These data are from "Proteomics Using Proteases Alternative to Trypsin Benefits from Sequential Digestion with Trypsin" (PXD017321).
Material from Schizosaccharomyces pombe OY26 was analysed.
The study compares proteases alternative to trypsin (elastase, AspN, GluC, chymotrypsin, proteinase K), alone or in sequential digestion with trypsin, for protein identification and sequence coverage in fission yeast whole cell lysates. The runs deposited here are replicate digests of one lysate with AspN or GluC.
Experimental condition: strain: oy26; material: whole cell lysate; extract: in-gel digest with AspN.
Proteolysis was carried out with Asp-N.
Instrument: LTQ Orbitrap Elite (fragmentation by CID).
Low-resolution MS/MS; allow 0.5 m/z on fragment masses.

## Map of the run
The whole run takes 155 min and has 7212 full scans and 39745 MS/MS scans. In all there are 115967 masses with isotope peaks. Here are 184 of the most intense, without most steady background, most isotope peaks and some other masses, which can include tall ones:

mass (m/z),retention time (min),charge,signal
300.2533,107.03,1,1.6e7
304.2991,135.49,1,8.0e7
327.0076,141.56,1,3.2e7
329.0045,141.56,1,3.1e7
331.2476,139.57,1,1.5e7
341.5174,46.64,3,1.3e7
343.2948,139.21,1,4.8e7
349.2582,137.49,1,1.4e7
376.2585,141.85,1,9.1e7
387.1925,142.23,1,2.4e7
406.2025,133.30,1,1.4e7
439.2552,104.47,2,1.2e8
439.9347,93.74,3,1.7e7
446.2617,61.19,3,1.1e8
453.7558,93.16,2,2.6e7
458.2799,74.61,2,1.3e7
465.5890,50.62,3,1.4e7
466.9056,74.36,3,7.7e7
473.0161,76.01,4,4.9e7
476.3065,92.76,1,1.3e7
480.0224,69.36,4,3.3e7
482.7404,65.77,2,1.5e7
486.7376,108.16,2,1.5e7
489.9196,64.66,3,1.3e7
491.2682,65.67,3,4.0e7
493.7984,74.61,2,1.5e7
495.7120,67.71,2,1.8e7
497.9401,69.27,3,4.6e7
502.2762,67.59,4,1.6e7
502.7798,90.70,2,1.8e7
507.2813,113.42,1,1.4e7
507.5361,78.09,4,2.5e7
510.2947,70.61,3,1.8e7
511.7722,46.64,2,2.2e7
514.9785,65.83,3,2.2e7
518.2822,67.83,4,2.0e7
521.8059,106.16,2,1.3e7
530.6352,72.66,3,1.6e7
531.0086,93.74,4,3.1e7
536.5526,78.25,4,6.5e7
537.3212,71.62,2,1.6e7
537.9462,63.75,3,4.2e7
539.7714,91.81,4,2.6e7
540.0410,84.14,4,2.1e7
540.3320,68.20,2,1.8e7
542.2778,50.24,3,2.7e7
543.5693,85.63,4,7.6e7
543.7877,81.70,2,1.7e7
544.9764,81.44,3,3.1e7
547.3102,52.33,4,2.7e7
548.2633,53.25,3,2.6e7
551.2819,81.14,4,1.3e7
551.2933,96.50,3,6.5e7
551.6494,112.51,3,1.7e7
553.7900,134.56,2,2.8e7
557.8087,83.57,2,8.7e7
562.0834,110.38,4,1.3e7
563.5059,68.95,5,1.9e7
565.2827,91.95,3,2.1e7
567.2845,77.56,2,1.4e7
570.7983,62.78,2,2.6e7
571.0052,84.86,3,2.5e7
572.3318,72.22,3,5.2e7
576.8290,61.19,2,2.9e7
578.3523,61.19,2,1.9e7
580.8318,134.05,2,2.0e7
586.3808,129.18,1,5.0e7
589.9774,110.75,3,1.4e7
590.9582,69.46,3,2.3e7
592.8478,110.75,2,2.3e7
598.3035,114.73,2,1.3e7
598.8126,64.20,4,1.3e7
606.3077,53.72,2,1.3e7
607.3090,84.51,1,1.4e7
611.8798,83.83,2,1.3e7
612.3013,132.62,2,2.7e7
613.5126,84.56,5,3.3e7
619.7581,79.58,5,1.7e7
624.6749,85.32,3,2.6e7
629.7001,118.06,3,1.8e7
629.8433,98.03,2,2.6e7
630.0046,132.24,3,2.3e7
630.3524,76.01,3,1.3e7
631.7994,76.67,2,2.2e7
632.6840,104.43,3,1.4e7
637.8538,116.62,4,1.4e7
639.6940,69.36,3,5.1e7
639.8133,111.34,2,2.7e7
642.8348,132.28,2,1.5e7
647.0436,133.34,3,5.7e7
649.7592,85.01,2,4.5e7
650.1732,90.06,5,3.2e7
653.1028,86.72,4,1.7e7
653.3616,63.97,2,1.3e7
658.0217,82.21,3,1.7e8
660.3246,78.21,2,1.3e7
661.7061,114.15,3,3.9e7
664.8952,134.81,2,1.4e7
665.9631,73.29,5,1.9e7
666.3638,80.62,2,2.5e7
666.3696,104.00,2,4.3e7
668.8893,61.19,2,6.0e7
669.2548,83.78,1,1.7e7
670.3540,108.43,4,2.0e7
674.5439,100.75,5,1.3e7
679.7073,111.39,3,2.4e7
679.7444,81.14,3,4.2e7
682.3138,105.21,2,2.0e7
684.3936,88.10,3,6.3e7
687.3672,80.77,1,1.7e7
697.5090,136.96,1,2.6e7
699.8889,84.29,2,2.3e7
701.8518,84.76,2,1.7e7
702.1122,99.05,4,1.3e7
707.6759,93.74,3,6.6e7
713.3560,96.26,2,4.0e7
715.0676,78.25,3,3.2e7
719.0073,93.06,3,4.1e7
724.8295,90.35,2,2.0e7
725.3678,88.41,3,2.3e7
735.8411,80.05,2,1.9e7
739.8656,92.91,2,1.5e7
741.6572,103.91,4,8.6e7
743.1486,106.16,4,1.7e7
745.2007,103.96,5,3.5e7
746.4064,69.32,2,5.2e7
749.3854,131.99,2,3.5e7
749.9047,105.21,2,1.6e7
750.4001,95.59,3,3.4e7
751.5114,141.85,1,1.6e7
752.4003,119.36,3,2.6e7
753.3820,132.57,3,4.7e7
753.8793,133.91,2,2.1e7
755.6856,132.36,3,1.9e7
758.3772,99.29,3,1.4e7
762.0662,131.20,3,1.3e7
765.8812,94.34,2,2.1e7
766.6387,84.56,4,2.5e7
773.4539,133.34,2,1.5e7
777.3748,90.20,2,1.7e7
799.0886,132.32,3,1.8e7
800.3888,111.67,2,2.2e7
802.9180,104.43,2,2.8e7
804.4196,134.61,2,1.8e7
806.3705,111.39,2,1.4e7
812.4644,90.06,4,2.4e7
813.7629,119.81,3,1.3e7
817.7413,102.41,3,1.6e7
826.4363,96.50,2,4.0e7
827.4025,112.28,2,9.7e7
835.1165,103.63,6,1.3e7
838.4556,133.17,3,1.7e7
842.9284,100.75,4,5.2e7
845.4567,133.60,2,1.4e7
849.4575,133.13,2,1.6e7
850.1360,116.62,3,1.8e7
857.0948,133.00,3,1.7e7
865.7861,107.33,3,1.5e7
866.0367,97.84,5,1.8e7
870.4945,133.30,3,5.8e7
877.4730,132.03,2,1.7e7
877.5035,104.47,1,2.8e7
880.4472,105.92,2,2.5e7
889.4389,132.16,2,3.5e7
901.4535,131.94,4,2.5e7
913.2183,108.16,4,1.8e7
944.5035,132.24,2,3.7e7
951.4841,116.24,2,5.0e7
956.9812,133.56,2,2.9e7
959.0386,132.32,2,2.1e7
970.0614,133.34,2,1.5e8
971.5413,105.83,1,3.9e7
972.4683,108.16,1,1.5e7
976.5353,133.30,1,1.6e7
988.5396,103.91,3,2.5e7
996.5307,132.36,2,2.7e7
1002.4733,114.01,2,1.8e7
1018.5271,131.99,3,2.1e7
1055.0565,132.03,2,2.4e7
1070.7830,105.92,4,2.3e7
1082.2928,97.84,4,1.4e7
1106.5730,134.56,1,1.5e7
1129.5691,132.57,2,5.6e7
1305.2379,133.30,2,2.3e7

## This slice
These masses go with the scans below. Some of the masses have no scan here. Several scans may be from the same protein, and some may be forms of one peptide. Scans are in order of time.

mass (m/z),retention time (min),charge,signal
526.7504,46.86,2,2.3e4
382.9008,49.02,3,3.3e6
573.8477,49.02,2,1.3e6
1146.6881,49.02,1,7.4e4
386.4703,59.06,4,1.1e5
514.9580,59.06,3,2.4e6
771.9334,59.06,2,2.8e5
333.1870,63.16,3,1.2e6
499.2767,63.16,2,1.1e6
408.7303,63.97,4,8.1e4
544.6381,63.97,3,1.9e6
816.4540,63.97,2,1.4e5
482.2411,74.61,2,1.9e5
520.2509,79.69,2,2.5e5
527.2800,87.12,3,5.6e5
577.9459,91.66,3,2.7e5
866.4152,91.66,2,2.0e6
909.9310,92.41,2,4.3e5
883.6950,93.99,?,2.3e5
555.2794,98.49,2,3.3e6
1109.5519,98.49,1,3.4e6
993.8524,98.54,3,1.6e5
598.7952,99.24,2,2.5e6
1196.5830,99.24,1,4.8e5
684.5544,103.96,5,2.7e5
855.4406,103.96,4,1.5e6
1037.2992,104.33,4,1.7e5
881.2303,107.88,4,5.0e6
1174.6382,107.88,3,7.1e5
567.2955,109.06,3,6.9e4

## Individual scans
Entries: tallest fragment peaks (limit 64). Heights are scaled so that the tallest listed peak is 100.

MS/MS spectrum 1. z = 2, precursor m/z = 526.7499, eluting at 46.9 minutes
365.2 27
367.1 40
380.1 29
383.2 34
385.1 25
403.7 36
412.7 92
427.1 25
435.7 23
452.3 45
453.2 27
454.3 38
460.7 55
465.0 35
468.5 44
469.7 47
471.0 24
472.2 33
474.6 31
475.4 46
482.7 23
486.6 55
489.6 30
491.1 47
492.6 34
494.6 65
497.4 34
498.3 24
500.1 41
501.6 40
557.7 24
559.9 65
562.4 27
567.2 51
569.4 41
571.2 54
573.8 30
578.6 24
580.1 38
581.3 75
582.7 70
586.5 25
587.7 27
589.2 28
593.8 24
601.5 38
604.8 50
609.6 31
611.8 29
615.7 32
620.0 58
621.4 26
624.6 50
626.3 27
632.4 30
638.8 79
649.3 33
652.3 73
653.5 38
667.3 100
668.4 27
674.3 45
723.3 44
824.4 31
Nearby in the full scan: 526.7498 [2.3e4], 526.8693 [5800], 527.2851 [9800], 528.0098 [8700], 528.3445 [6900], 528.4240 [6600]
Identified fragments:
365.2,y3
452.3,y4
472.2,b5
581.3,y5
652.3,y6
653.5,y6 M+1
723.3,y7
824.4,y8
Proposed peptides:
  DLTAAESKAM(+15.99): 99%

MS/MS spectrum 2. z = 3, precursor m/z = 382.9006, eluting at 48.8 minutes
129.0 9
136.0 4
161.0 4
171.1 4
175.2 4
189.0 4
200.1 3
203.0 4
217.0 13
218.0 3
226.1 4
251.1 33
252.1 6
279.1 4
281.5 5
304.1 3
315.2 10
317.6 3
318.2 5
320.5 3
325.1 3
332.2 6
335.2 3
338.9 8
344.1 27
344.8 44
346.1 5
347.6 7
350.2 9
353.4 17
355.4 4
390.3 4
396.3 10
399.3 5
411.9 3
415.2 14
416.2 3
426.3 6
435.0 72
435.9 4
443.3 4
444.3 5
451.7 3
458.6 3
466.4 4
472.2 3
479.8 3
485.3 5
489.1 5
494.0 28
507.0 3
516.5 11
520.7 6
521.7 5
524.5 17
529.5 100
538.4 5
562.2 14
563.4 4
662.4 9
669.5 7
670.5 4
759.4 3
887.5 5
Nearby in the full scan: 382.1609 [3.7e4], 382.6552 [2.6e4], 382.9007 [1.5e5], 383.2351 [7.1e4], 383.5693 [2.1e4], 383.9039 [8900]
Identified fragments:
136.0,Imm-Y
251.1,a2
279.1,b2
315.2,y3
335.2,y6^2
344.1,b6-H2O^2 or b6-NH3^2
344.8,y9^3
350.2,b3
399.3,y7^2
435.0,y8^2
443.3,y4
516.5,y9^2
529.5,b9^2
669.5,y6
Proposed peptides:
  DYAKLLKPKA: 99%

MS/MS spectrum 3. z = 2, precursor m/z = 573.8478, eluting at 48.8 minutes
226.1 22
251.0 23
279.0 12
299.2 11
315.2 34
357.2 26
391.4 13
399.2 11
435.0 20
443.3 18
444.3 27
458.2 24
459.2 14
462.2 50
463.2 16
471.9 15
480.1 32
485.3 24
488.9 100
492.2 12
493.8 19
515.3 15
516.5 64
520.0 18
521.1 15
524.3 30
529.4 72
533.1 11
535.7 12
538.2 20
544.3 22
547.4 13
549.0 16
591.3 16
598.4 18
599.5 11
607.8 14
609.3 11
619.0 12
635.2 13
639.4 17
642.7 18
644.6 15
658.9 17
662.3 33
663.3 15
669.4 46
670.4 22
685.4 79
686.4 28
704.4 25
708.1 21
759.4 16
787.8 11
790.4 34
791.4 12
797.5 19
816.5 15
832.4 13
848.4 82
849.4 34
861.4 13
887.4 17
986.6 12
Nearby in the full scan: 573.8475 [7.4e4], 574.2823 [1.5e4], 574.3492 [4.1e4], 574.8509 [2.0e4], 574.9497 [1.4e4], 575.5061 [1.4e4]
The same neutral mass as scan 2, in a different charge state and at about the same time. Recurring here: scan 2's b2, b9^2, y3, y4, y6, y7^2, y8^2 and y9^2.
Identified fragments:
251.0,a2
279.0,b2
315.2,y3
399.2,y7^2
435.0,y8^2
443.3,y4
516.5,y9^2
529.4,b9^2
591.3,b5
669.4,y6
670.4,y6 M+1
704.4,b6
797.5,y7
832.4,b7
Proposed peptides:
  DYAKLLKPKA: 99%

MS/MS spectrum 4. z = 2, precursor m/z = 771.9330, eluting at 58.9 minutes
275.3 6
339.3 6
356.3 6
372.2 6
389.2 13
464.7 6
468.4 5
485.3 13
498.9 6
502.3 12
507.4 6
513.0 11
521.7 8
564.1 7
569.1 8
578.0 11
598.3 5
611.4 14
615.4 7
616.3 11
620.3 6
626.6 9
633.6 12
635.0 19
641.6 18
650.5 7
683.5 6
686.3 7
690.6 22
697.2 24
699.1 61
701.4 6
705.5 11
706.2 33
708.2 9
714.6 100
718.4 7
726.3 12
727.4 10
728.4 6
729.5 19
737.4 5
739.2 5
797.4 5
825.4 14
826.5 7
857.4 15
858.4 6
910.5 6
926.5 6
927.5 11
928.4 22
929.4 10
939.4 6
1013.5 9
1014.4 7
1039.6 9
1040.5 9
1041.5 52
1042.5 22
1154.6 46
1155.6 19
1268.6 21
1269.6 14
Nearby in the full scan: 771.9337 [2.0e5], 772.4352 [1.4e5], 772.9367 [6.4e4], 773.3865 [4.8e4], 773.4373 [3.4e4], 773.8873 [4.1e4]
Identified fragments:
275.3,y2
372.2,y3-NH3
389.2,y3
485.3,y4-NH3
502.3,y4
578.0,b10^2
598.3,b5-H2O
615.4,y5
616.3,b5
635.0,b11^2
686.3,y6
699.1,b12^2
701.4,a6
705.5,y12-H2O^2
714.6,y12^2
729.5,b6
797.4,y7-NH3
857.4,b7
858.4,b7 M+1
927.5,y8
928.4,b8
929.4,b8 M+1
1013.5,a9
1039.6,y9-NH3
1041.5,b9
1042.5,b9 M+1
1154.6,b10
1155.6,b10 M+1
1268.6,b11
1269.6,b11 M+1
Proposed peptides:
  DSRKEIQAILNKQ: 99%

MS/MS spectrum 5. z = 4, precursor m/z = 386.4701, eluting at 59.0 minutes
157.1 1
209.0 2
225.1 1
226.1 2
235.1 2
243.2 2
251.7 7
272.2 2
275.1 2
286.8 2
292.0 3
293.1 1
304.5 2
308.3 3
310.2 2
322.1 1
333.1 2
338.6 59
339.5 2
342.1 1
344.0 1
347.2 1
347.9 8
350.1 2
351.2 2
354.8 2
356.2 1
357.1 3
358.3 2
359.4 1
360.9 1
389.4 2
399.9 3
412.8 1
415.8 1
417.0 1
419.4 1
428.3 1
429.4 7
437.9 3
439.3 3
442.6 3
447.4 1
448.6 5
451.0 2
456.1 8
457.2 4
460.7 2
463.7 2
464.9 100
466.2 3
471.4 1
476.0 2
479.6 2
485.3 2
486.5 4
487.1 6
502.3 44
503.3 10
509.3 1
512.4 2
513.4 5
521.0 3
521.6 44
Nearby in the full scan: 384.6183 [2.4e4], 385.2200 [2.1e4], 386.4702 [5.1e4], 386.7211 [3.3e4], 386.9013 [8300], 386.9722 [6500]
Identified fragments:
275.1,y2
502.3,y4
503.3,y4 M+1
521.6,b9^2
Proposed peptides:
  DSRKEIQAILNKQ: 99%

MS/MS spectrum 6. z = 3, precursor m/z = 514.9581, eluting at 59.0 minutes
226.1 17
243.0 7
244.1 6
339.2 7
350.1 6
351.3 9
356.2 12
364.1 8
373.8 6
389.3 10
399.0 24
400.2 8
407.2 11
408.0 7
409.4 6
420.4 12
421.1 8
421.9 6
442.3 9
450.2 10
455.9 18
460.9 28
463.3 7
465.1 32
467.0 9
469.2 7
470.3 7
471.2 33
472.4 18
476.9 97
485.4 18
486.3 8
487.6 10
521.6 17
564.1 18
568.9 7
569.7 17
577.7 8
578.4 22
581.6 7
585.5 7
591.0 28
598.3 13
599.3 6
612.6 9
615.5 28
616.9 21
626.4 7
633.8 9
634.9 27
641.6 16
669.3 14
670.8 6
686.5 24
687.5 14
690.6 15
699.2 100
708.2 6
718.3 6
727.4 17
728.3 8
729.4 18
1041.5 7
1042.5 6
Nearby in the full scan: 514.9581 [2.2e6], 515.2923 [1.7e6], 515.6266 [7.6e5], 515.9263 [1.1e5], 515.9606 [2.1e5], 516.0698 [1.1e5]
Same neutral mass as scan 4, at another charge and at about the same time. Shared peaks include that scan's b6, b9, b11^2, b12^2, y3, y5 and y6.
Identified fragments:
356.2,b6-H2O^2
389.3,y3
420.4,b7-H2O^2
465.1,b8^2
469.2,b4-H2O
476.9,y12^3
485.4,y4-NH3
521.6,b9^2
568.9,b10-H2O^2
598.3,b5-H2O or y5-NH3
615.5,y5
634.9,b11^2
670.8,y11^2
686.5,y6
687.5,y6 M+1
699.2,b12^2
729.4,b6
1041.5,b9
1042.5,b9 M+1
Proposed peptides:
  DSRKEIQAILNKQ: 99%

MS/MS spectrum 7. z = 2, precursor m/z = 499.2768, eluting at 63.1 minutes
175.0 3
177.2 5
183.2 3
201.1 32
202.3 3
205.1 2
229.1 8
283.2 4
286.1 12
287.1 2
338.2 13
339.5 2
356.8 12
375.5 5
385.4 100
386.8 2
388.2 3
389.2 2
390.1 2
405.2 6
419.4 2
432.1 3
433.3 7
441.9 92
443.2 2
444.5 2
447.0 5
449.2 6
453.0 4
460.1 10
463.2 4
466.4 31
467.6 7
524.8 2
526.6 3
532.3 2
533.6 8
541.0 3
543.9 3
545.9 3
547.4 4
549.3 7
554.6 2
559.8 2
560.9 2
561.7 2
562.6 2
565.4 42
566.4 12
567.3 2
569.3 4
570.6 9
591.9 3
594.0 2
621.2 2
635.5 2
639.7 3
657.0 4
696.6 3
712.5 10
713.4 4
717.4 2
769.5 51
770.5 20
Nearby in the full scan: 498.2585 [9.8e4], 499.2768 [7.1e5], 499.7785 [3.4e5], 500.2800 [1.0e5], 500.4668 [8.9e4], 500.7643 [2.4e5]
Identified fragments:
201.1,a2
229.1,b2
286.1,b3
338.2,y2
356.8,y5^2
385.4,y6^2
405.2,a4
433.3,b4
441.9,y7^2
466.4,y3
532.3,b5
565.4,y4
566.4,y4 M+1
712.5,y5
713.4,y5 M+1
769.5,y6
770.5,y6 M+1
Proposed peptides:
  DIGFVKYR: 99%

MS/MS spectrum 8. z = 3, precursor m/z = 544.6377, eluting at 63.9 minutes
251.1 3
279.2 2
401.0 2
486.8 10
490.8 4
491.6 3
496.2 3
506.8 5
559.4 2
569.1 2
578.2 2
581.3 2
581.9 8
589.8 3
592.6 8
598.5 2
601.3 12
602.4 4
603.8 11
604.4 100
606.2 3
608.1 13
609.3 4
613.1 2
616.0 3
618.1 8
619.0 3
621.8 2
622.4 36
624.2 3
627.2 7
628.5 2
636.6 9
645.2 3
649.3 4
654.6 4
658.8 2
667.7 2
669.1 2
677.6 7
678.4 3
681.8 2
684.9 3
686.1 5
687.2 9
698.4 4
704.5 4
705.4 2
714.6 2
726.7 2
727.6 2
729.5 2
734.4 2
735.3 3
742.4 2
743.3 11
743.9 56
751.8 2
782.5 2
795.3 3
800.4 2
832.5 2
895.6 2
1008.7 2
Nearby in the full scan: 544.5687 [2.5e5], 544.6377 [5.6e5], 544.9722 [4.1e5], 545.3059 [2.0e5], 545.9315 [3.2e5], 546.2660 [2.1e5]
Relative to scan 3, this peptide measures about 485.21 Da heavier. The peaks in common include that scan's b6 and b7. Moved by the same mass, divided by the ion's charge: that scan's y3 to 800.4 (y7 here), y8^2 to 677.6 (y12^2 here).
Identified fragments:
251.1,a2
401.0,y7^2
622.4,b11^2
677.6,y12^2
687.2,b12^2
704.5,b6
705.4,b6 M+1
743.9,b13^2
800.4,y7
832.5,b7
Proposed peptides:
  DYAKLLKPKADELQ: 99%

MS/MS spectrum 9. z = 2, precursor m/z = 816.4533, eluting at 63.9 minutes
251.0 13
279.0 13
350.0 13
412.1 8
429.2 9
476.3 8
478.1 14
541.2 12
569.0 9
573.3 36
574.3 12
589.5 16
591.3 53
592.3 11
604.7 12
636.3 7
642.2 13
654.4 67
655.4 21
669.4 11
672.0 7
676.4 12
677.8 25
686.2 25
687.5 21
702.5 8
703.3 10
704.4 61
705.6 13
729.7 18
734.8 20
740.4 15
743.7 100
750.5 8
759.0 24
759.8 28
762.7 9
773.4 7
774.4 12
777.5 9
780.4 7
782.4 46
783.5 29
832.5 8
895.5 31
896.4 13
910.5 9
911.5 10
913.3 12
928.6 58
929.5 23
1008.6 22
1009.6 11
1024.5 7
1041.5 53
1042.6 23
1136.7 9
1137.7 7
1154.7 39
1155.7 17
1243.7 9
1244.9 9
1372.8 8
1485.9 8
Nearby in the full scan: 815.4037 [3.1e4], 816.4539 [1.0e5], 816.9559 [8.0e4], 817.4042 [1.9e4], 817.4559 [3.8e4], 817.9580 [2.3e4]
Same neutral mass as scan 8, at another charge and at about the same time. Recurring here: scan 8's b6, b7 and b13^2.
Identified fragments:
251.0,a2
279.0,b2
350.0,b3
569.0,y10-H2O^2
573.3,b5-H2O
591.3,b5
592.3,b5 M+1
642.2,y11^2
676.4,a6
703.3,y6
704.4,b6
705.6,b6 M+1
743.7,b13^2
759.0,y13^2
832.5,b7
910.5,y8-H2O
911.5,b8-H2O or y8-NH3
928.6,y8
1024.5,y9-NH3
1041.5,y9
1042.6,y9 M+1
1154.7,y10
1155.7,y10 M+1
1243.7,b11
1244.9,b11 M+1
1372.8,b12
1485.9,b13
Proposed peptides:
  DYAKLLKPKADELQ: 99%

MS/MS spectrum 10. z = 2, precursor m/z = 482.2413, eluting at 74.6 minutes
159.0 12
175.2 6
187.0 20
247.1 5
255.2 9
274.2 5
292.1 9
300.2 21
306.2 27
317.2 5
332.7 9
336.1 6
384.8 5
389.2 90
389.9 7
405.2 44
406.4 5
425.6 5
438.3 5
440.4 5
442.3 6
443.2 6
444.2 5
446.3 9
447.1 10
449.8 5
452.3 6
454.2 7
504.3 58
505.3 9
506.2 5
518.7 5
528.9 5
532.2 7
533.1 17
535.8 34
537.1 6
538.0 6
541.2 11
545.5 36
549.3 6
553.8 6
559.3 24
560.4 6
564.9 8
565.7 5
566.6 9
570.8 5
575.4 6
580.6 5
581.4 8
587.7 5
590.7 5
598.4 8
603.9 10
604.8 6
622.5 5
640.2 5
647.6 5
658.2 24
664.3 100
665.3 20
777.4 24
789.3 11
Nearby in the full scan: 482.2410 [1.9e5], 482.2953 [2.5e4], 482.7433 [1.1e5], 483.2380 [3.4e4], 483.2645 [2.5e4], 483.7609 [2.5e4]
Identified fragments:
159.0,a2
175.2,y1
187.0,b2
300.2,b3
306.2,y2
332.7,y5^2
389.2,y6^2
405.2,y3
442.3,b4-H2O
504.3,y4
505.3,y4 M+1
541.2,b5-H2O
559.3,b5
560.4,b5 M+1
640.2,b6-H2O
658.2,b6
664.3,y5
665.3,y5 M+1
777.4,y6
789.3,b7
Proposed peptides:
  DALC(+57.02)VVMR: 99%

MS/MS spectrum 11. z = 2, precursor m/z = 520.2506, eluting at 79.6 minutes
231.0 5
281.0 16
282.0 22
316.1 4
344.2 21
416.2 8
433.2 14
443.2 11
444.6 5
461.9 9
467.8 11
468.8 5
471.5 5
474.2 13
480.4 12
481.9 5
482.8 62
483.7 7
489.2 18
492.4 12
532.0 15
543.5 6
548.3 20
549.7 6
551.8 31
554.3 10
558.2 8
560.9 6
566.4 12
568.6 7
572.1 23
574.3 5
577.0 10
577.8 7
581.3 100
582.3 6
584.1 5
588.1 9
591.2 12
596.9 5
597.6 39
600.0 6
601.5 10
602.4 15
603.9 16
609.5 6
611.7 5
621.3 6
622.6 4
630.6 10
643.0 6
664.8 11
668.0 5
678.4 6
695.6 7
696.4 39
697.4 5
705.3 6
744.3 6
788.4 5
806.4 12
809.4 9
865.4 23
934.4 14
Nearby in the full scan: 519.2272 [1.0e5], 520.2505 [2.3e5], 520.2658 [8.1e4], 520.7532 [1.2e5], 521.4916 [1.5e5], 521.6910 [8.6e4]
Identified fragments:
231.0,b2
316.1,a3
344.2,b3
443.2,b4
467.8,b8^2
558.2,b5
678.4,y6-H2O
696.4,y6
697.4,y6 M+1
705.3,b6
788.4,b7-H2O
806.4,b7
809.4,y7
934.4,b8
Proposed peptides:
  DDIVDFTKS: 90%

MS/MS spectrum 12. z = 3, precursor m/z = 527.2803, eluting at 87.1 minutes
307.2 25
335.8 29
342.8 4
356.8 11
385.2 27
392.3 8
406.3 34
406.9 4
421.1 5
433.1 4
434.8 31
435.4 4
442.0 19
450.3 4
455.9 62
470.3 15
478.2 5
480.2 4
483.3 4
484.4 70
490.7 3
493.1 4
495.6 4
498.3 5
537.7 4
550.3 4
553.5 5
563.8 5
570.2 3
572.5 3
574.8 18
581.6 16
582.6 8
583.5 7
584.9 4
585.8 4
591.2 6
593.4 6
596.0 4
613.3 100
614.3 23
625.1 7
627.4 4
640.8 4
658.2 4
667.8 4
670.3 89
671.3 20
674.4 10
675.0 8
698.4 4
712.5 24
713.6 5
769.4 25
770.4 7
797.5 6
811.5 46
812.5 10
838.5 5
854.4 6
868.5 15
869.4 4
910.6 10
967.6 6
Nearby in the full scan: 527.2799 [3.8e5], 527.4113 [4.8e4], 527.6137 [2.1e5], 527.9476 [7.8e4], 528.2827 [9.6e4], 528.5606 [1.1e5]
Identified fragments:
307.2,b5^2 or y5^2
335.8,y6^2
356.8,b6^2
385.2,y7^2
406.3,b7^2
434.8,y8^2
455.9,b8^2
484.4,y9^2 or b9^2
613.3,y5 or b5
670.3,y6
671.3,y6 M+1
712.5,b6
713.6,b6 M+1
769.4,y7
770.4,y7 M+1
811.5,b7
812.5,b7 M+1
868.5,y8
869.4,y8 M+1
910.6,b8
Proposed peptides:
  DDRIIVVVGPC(+57.02)SIH: 90%

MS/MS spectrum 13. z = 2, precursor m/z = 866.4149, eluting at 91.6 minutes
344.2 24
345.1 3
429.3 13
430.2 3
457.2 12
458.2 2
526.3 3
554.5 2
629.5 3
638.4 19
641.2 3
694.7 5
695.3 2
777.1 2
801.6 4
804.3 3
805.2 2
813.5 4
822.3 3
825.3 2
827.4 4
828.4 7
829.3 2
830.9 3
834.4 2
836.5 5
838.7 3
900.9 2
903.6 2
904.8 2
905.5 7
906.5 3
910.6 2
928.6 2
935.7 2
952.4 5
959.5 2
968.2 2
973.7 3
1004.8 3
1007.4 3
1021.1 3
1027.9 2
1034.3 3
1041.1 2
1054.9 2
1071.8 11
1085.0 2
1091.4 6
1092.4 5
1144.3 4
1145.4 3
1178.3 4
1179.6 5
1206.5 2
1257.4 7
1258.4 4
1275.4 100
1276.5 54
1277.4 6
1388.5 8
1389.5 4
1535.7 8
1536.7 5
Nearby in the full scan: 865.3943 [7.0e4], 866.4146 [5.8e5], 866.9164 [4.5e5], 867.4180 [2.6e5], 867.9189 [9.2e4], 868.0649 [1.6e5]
Identified fragments:
344.2,b3
429.3,a4
457.2,b4
458.2,b4 M+1
638.4,y11^2
804.3,y6
805.2,y6 M+1
827.4,b8
1034.3,y8
1178.3,y10
1206.5,b11
1257.4,y11-H2O
1275.4,y11
1276.5,y11 M+1
1388.5,y12
1389.5,y12 M+1
1535.7,y13
1536.7,y13 M+1
Proposed peptides:
  PVFLPSGETYDQEHL: 99%

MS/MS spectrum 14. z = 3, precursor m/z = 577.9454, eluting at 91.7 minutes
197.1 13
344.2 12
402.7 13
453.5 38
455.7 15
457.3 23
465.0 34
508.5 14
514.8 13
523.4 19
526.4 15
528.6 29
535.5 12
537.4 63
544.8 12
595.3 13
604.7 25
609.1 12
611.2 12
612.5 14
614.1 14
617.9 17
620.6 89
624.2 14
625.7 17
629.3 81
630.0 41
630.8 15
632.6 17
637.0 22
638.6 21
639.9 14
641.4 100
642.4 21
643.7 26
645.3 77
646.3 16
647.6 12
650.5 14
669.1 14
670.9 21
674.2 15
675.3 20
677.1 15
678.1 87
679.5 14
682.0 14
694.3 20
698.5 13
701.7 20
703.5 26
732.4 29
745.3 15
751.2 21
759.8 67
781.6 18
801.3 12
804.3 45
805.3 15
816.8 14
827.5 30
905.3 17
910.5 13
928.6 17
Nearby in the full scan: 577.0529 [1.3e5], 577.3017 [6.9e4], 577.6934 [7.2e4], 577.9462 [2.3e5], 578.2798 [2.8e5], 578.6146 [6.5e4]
The same neutral mass as scan 13, in a different charge state and at about the same time. The peaks in common include that scan's b3, b4, b8, y6 and y11^2.
Identified fragments:
344.2,b3
402.7,y6^2
453.5,y7^2
457.3,b4
465.0,b9^2
526.4,y4 or a5
537.4,b10-H2O^2 or y9-H2O^2
638.6,y11^2
641.4,b6 or y5
698.5,b7
732.4,b13^2
804.3,y6
805.3,y6 M+1
827.5,b8
910.5,b9-H2O
928.6,b9
Proposed peptides:
  PVFLPSGETYDQEHL: 99%

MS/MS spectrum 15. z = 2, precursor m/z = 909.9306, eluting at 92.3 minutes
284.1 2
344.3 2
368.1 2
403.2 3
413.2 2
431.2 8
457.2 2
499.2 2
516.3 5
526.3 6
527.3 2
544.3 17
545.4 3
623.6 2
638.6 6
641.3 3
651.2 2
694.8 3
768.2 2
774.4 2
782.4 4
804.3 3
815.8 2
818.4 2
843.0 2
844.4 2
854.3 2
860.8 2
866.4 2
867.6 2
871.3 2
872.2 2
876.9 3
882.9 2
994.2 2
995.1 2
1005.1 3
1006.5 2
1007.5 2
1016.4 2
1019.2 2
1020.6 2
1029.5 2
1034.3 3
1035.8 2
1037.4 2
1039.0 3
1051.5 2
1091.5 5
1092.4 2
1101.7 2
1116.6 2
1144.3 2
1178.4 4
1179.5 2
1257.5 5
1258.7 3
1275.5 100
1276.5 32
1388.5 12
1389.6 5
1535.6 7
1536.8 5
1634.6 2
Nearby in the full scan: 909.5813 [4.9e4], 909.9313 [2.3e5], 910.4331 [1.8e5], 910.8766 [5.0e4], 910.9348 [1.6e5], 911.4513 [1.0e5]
Compared with scan 13, the neutral mass is about 87.03 Da heavier. Shared peaks include that scan's y6, y8, y11, y12 and y13. Shifted by that mass: scan 13's b3 to 431.2 (b4 here), b4 to 544.3 (b5 here).
Identified fragments:
284.1,b3
403.2,a4
413.2,b4-H2O
431.2,b4
516.3,a5
544.3,b5
545.4,b5 M+1
694.8,y12^2
804.3,y6
844.4,b15^2
1034.3,y8
1091.5,y9
1092.4,y9 M+1
1257.5,y11-H2O
1275.5,y11
1276.5,y11 M+1
1388.5,y12
1389.6,y12 M+1
1535.6,y13
1536.8,y13 M+1
Proposed peptides:
  SPVFLPSGETYDQEHL: 99%

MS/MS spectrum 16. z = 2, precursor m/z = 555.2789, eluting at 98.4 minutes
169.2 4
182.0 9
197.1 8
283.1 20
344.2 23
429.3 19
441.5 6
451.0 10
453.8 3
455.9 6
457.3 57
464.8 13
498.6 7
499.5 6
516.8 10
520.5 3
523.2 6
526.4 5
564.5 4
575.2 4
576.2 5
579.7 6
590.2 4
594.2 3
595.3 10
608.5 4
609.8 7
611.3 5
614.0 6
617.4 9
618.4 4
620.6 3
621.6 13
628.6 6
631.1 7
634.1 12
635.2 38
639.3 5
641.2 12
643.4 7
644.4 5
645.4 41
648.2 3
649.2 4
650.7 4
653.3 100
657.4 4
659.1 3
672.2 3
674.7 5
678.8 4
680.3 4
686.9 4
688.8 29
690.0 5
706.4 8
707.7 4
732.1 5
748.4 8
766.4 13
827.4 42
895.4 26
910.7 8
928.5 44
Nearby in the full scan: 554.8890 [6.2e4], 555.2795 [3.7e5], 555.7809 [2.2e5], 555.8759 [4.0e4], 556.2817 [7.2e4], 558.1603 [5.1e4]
Compared with scan 14, the neutral mass is about 622.27 Da lighter. Shared peaks include scan 14's b3, b4, b8 and b9. Shifted by that mass: that scan's y6 to 182.0 (y1 here).
Identified fragments:
182.0,y1
197.1,b2
283.1,y2
344.2,b3
429.3,a4
457.3,b4
641.2,b6
653.3,y6
680.3,b7-H2O
748.4,y7-H2O
766.4,y7
827.4,b8
895.4,y8-H2O
928.5,b9
Proposed peptides:
  PVFLPSGETY: 99%

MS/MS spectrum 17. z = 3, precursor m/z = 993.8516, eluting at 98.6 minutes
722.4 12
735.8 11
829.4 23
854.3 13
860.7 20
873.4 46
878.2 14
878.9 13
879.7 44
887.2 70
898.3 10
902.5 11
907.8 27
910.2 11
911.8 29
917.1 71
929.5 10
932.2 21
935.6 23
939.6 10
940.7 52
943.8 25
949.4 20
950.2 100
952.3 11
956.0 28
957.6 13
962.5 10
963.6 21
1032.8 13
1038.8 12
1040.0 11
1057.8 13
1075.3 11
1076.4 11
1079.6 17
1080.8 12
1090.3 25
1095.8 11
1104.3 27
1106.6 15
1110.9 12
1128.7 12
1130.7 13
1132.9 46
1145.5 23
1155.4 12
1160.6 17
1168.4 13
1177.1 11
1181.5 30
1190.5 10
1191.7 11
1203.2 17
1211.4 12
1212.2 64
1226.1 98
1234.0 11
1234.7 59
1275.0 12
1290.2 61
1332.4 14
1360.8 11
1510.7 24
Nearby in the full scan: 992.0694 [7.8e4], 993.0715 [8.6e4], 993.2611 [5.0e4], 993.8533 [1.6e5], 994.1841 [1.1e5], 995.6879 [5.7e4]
Identified fragments:
735.8,y13^2
917.1,b23^3
950.2,b24^3
1104.3,b18^2
1132.9,b19^2
1211.4,y20^2
1226.1,b20^2
1510.7,b12
Proposed peptides:
  DALC(+57.02)VVMRC(+57.02)YLEKPRTTIGWKGLVN: 90%

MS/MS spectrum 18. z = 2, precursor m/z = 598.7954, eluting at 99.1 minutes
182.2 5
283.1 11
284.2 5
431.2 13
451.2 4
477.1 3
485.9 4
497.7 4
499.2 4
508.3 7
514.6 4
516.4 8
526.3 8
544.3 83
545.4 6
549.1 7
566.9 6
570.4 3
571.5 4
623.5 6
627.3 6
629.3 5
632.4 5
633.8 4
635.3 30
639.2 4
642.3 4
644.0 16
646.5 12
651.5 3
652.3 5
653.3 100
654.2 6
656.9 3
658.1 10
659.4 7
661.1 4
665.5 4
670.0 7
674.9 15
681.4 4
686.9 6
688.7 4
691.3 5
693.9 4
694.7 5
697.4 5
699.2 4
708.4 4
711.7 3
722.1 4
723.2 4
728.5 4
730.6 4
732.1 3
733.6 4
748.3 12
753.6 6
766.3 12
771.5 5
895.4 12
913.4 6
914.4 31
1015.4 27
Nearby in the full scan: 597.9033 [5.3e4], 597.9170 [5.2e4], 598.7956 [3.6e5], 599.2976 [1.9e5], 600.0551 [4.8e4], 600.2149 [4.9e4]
Compared with scan 16, this peptide measures about 87.03 Da heavier. Recurring here: that scan's y1, y2, y6 and y7. Moved by the same mass: that scan's b2 to 284.2 (b3 here), b3 to 431.2 (b4 here), b4 to 544.3 (b5 here), b6 to 728.5 (b7 here), b8 to 914.4 (b9 here).
Identified fragments:
182.2,y1
283.1,y2
284.2,b3
431.2,b4
451.2,y4-H2O
526.3,b5-H2O
544.3,b5
545.4,b5 M+1
635.3,y6-H2O
653.3,y6
654.2,y6 M+1
728.5,b7
748.3,y7-H2O
766.3,y7
895.4,y8-H2O
913.4,y8
914.4,b9
1015.4,b10
Proposed peptides:
  SPVFLPSGETY: 99%

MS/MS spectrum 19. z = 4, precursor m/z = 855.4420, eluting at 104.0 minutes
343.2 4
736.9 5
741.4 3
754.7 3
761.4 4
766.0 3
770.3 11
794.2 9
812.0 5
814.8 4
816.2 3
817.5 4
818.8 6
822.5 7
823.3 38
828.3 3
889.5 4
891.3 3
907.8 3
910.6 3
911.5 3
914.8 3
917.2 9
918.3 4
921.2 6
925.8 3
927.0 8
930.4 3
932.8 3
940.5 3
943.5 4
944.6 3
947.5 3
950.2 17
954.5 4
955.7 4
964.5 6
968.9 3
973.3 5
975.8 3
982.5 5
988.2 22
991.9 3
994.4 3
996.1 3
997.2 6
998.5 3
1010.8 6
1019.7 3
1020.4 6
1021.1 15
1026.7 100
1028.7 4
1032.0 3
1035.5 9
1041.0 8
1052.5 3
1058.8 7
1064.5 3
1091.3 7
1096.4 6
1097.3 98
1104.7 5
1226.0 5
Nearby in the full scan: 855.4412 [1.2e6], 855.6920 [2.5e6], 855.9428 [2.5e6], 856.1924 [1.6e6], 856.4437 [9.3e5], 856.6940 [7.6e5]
Identified fragments:
343.2,y3
823.3,y8-H2O
917.2,b23^3
950.2,b24^3
988.2,b16-H2O^2 or b25^3
1019.7,y18^2
Proposed peptides:
  DALC(+57.02)VVMRC(+57.02)YLEKPRTTIGWKGLVNDPNL: 85%
  none of these: 15%

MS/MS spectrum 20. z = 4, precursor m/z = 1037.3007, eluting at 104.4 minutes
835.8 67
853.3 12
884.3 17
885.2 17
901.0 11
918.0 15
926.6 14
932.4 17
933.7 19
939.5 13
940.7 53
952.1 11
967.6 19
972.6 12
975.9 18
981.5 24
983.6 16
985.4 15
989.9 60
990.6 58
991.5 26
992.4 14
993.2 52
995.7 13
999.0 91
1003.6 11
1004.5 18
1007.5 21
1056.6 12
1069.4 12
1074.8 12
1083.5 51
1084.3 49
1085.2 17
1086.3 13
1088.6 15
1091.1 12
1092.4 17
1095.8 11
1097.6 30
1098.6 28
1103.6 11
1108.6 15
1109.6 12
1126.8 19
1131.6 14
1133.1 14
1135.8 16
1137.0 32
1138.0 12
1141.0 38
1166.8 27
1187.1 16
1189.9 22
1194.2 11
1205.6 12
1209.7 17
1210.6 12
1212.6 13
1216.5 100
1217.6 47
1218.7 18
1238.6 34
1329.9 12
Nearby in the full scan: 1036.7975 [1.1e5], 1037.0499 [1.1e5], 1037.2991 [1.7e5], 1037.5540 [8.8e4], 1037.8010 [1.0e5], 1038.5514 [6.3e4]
Identified fragments:
835.8,b14^2
853.3,b7
933.7,y8
940.7,b16^2
967.6,b8
1083.5,y20^2
1189.9,y22^2
1216.5,y11
1217.6,y11 M+1
1238.6,y23^2
1329.9,y12
Proposed peptides:
  DQEHLDDNRVLGYNPLVPAALVQQEIPVSETSRKVIT picked at isotope +2: 85%
  none of these: 15%

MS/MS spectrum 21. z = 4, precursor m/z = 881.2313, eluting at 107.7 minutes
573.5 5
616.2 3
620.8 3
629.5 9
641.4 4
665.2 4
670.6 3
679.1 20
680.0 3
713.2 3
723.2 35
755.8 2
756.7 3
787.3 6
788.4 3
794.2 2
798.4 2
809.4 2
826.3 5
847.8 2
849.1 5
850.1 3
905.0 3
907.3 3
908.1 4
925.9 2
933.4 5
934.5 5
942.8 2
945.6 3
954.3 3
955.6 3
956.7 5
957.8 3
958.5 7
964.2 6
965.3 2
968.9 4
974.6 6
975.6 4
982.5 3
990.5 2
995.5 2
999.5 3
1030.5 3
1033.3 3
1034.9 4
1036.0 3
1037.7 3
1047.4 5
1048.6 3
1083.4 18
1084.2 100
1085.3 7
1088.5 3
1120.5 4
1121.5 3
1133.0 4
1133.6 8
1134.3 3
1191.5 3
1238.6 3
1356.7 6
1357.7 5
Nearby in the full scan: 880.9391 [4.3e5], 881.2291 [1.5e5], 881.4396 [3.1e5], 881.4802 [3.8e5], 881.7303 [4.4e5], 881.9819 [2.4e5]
Identified fragments:
629.5,b11^2
679.1,b12^2
723.2,y20^3
1047.4,b9
1048.6,b9 M+1
1083.4,y20^2
1356.7,b12
1357.7,b12 M+1
Proposed peptides:
  DDNRVLGYNPLVPAALVQQEIPVSETSRKVIT: 90%

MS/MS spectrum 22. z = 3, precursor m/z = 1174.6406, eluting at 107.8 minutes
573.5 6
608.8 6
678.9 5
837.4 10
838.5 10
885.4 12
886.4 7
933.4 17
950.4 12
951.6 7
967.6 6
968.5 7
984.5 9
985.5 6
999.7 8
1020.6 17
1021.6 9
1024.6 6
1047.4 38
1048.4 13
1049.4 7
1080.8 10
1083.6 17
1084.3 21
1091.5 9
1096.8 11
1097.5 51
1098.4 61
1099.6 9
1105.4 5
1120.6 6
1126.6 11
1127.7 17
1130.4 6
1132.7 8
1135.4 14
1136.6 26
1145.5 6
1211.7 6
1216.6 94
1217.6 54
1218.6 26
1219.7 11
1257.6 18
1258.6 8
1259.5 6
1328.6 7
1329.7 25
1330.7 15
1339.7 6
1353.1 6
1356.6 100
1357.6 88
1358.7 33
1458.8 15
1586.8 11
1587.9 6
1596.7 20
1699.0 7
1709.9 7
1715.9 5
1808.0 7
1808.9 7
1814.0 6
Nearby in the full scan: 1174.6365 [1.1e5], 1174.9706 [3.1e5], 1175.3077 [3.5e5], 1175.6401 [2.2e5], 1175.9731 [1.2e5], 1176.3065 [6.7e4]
Same neutral mass as scan 21, in a different charge state and at about the same time. Recurring here: scan 21's b9, b12, b12^2 and y20^2.
Identified fragments:
608.8,y11^2
678.9,b12^2
933.4,y8 or b8
968.5,b18^2
999.7,y18^2
1020.6,y9
1021.6,y9 M+1
1047.4,b9
1048.4,b9 M+1
1083.6,y20^2
1097.5,b20^2 or b30^3
1098.4,y30^3
1136.6,y31^3
1216.6,y11
1217.6,y11 M+1
1257.6,b11
1258.6,b11 M+1
1328.6,a12
1329.7,y12
1330.7,y12 M+1
1339.7,b12-NH3
1356.6,b12
1357.6,b12 M+1
1458.8,y13
1586.8,y14
1587.9,y14 M+1
1808.0,b17
1808.9,b17 M+1
1814.0,y16
Proposed peptides:
  DDNRVLGYNPLVPAALVQQEIPVSETSRKVIT: 90%

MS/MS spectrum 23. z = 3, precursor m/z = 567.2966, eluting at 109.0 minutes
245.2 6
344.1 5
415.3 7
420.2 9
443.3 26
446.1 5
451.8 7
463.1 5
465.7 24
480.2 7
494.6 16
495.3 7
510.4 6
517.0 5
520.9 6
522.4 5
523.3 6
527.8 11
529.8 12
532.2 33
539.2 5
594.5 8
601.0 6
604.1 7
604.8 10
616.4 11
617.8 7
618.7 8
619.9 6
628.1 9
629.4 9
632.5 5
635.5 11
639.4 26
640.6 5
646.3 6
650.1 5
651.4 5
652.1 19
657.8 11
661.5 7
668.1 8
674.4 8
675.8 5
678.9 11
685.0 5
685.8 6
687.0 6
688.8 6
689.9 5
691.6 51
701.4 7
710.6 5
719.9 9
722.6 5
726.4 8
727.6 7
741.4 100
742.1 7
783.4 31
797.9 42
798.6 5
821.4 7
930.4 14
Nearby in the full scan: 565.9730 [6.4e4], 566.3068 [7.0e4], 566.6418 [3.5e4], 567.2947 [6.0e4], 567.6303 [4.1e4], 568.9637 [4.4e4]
Identified fragments:
463.1,b4
494.6,b13^3
532.2,b14^3
628.1,b11^2
691.6,b12^2
741.4,b13^2
797.9,b14^2
821.4,b7
Proposed peptides:
  DEAFKMVSKAFQVLS: 99%

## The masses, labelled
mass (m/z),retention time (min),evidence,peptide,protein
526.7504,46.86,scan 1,DLTAAESKAM(+15.99),ura5
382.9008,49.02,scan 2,DYAKLLKPKA,aro4
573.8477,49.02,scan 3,DYAKLLKPKA,aro4
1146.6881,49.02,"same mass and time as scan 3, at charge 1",DYAKLLKPKA,aro4
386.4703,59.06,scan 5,DSRKEIQAILNKQ,aro4
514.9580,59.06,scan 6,DSRKEIQAILNKQ,aro4
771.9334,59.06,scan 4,DSRKEIQAILNKQ,aro4
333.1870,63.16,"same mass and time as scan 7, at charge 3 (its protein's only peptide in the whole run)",DIGFVKYR,rps29 (rests on one peptide)
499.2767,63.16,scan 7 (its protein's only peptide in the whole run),DIGFVKYR,rps29 (rests on one peptide)
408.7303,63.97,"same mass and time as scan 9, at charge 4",DYAKLLKPKADELQ,aro4
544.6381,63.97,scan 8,DYAKLLKPKADELQ,aro4
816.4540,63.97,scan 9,DYAKLLKPKADELQ,aro4
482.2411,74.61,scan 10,DALC(+57.02)VVMR,aro4
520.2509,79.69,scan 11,DDIVDFTKS,ura5
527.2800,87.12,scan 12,DDRIIVVVGPC(+57.02)SIH,aro4
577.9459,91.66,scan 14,PVFLPSGETYDQEHL,aro4
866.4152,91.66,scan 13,PVFLPSGETYDQEHL,aro4
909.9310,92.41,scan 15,SPVFLPSGETYDQEHL,aro4
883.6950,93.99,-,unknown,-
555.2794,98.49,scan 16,PVFLPSGETY,aro4
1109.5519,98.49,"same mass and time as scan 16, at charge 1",PVFLPSGETY,aro4
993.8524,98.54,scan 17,DALC(+57.02)VVMRC(+57.02)YLEKPRTTIGWKGLVN,aro4
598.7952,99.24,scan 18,SPVFLPSGETY,aro4
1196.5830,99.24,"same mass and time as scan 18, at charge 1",SPVFLPSGETY,aro4
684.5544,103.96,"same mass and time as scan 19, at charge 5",DALC(+57.02)VVMRC(+57.02)YLEKPRTTIGWKGLVNDPNL,aro4
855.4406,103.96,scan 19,DALC(+57.02)VVMRC(+57.02)YLEKPRTTIGWKGLVNDPNL,aro4
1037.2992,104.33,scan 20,DQEHLDDNRVLGYNPLVPAALVQQEIPVSETSRKVIT picked at isotope +2,aro4
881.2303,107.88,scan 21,DDNRVLGYNPLVPAALVQQEIPVSETSRKVIT,aro4
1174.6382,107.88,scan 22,DDNRVLGYNPLVPAALVQQEIPVSETSRKVIT,aro4
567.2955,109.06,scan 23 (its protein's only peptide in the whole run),DEAFKMVSKAFQVLS,pi041 (rests on one peptide)

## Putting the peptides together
- Scans 1 and 11: 2 peptides of Orotate phosphoribosyltransferase (ura5, O94331). These scans cover residues 187-205 of its 215 residues.
- Scans 2, 3, 4, 5, 6, 8, 9, 10, 12, 13, 14, 15, 16, 17, 18, 19, 20, 21 and 22: 13 peptides of Phospho-2-dehydro-3-deoxyheptonate aldolase, tyrosine-inhibited (aro4, Q9UT09). These scans cover residues 2-76 and 83-125 of its 372 residues.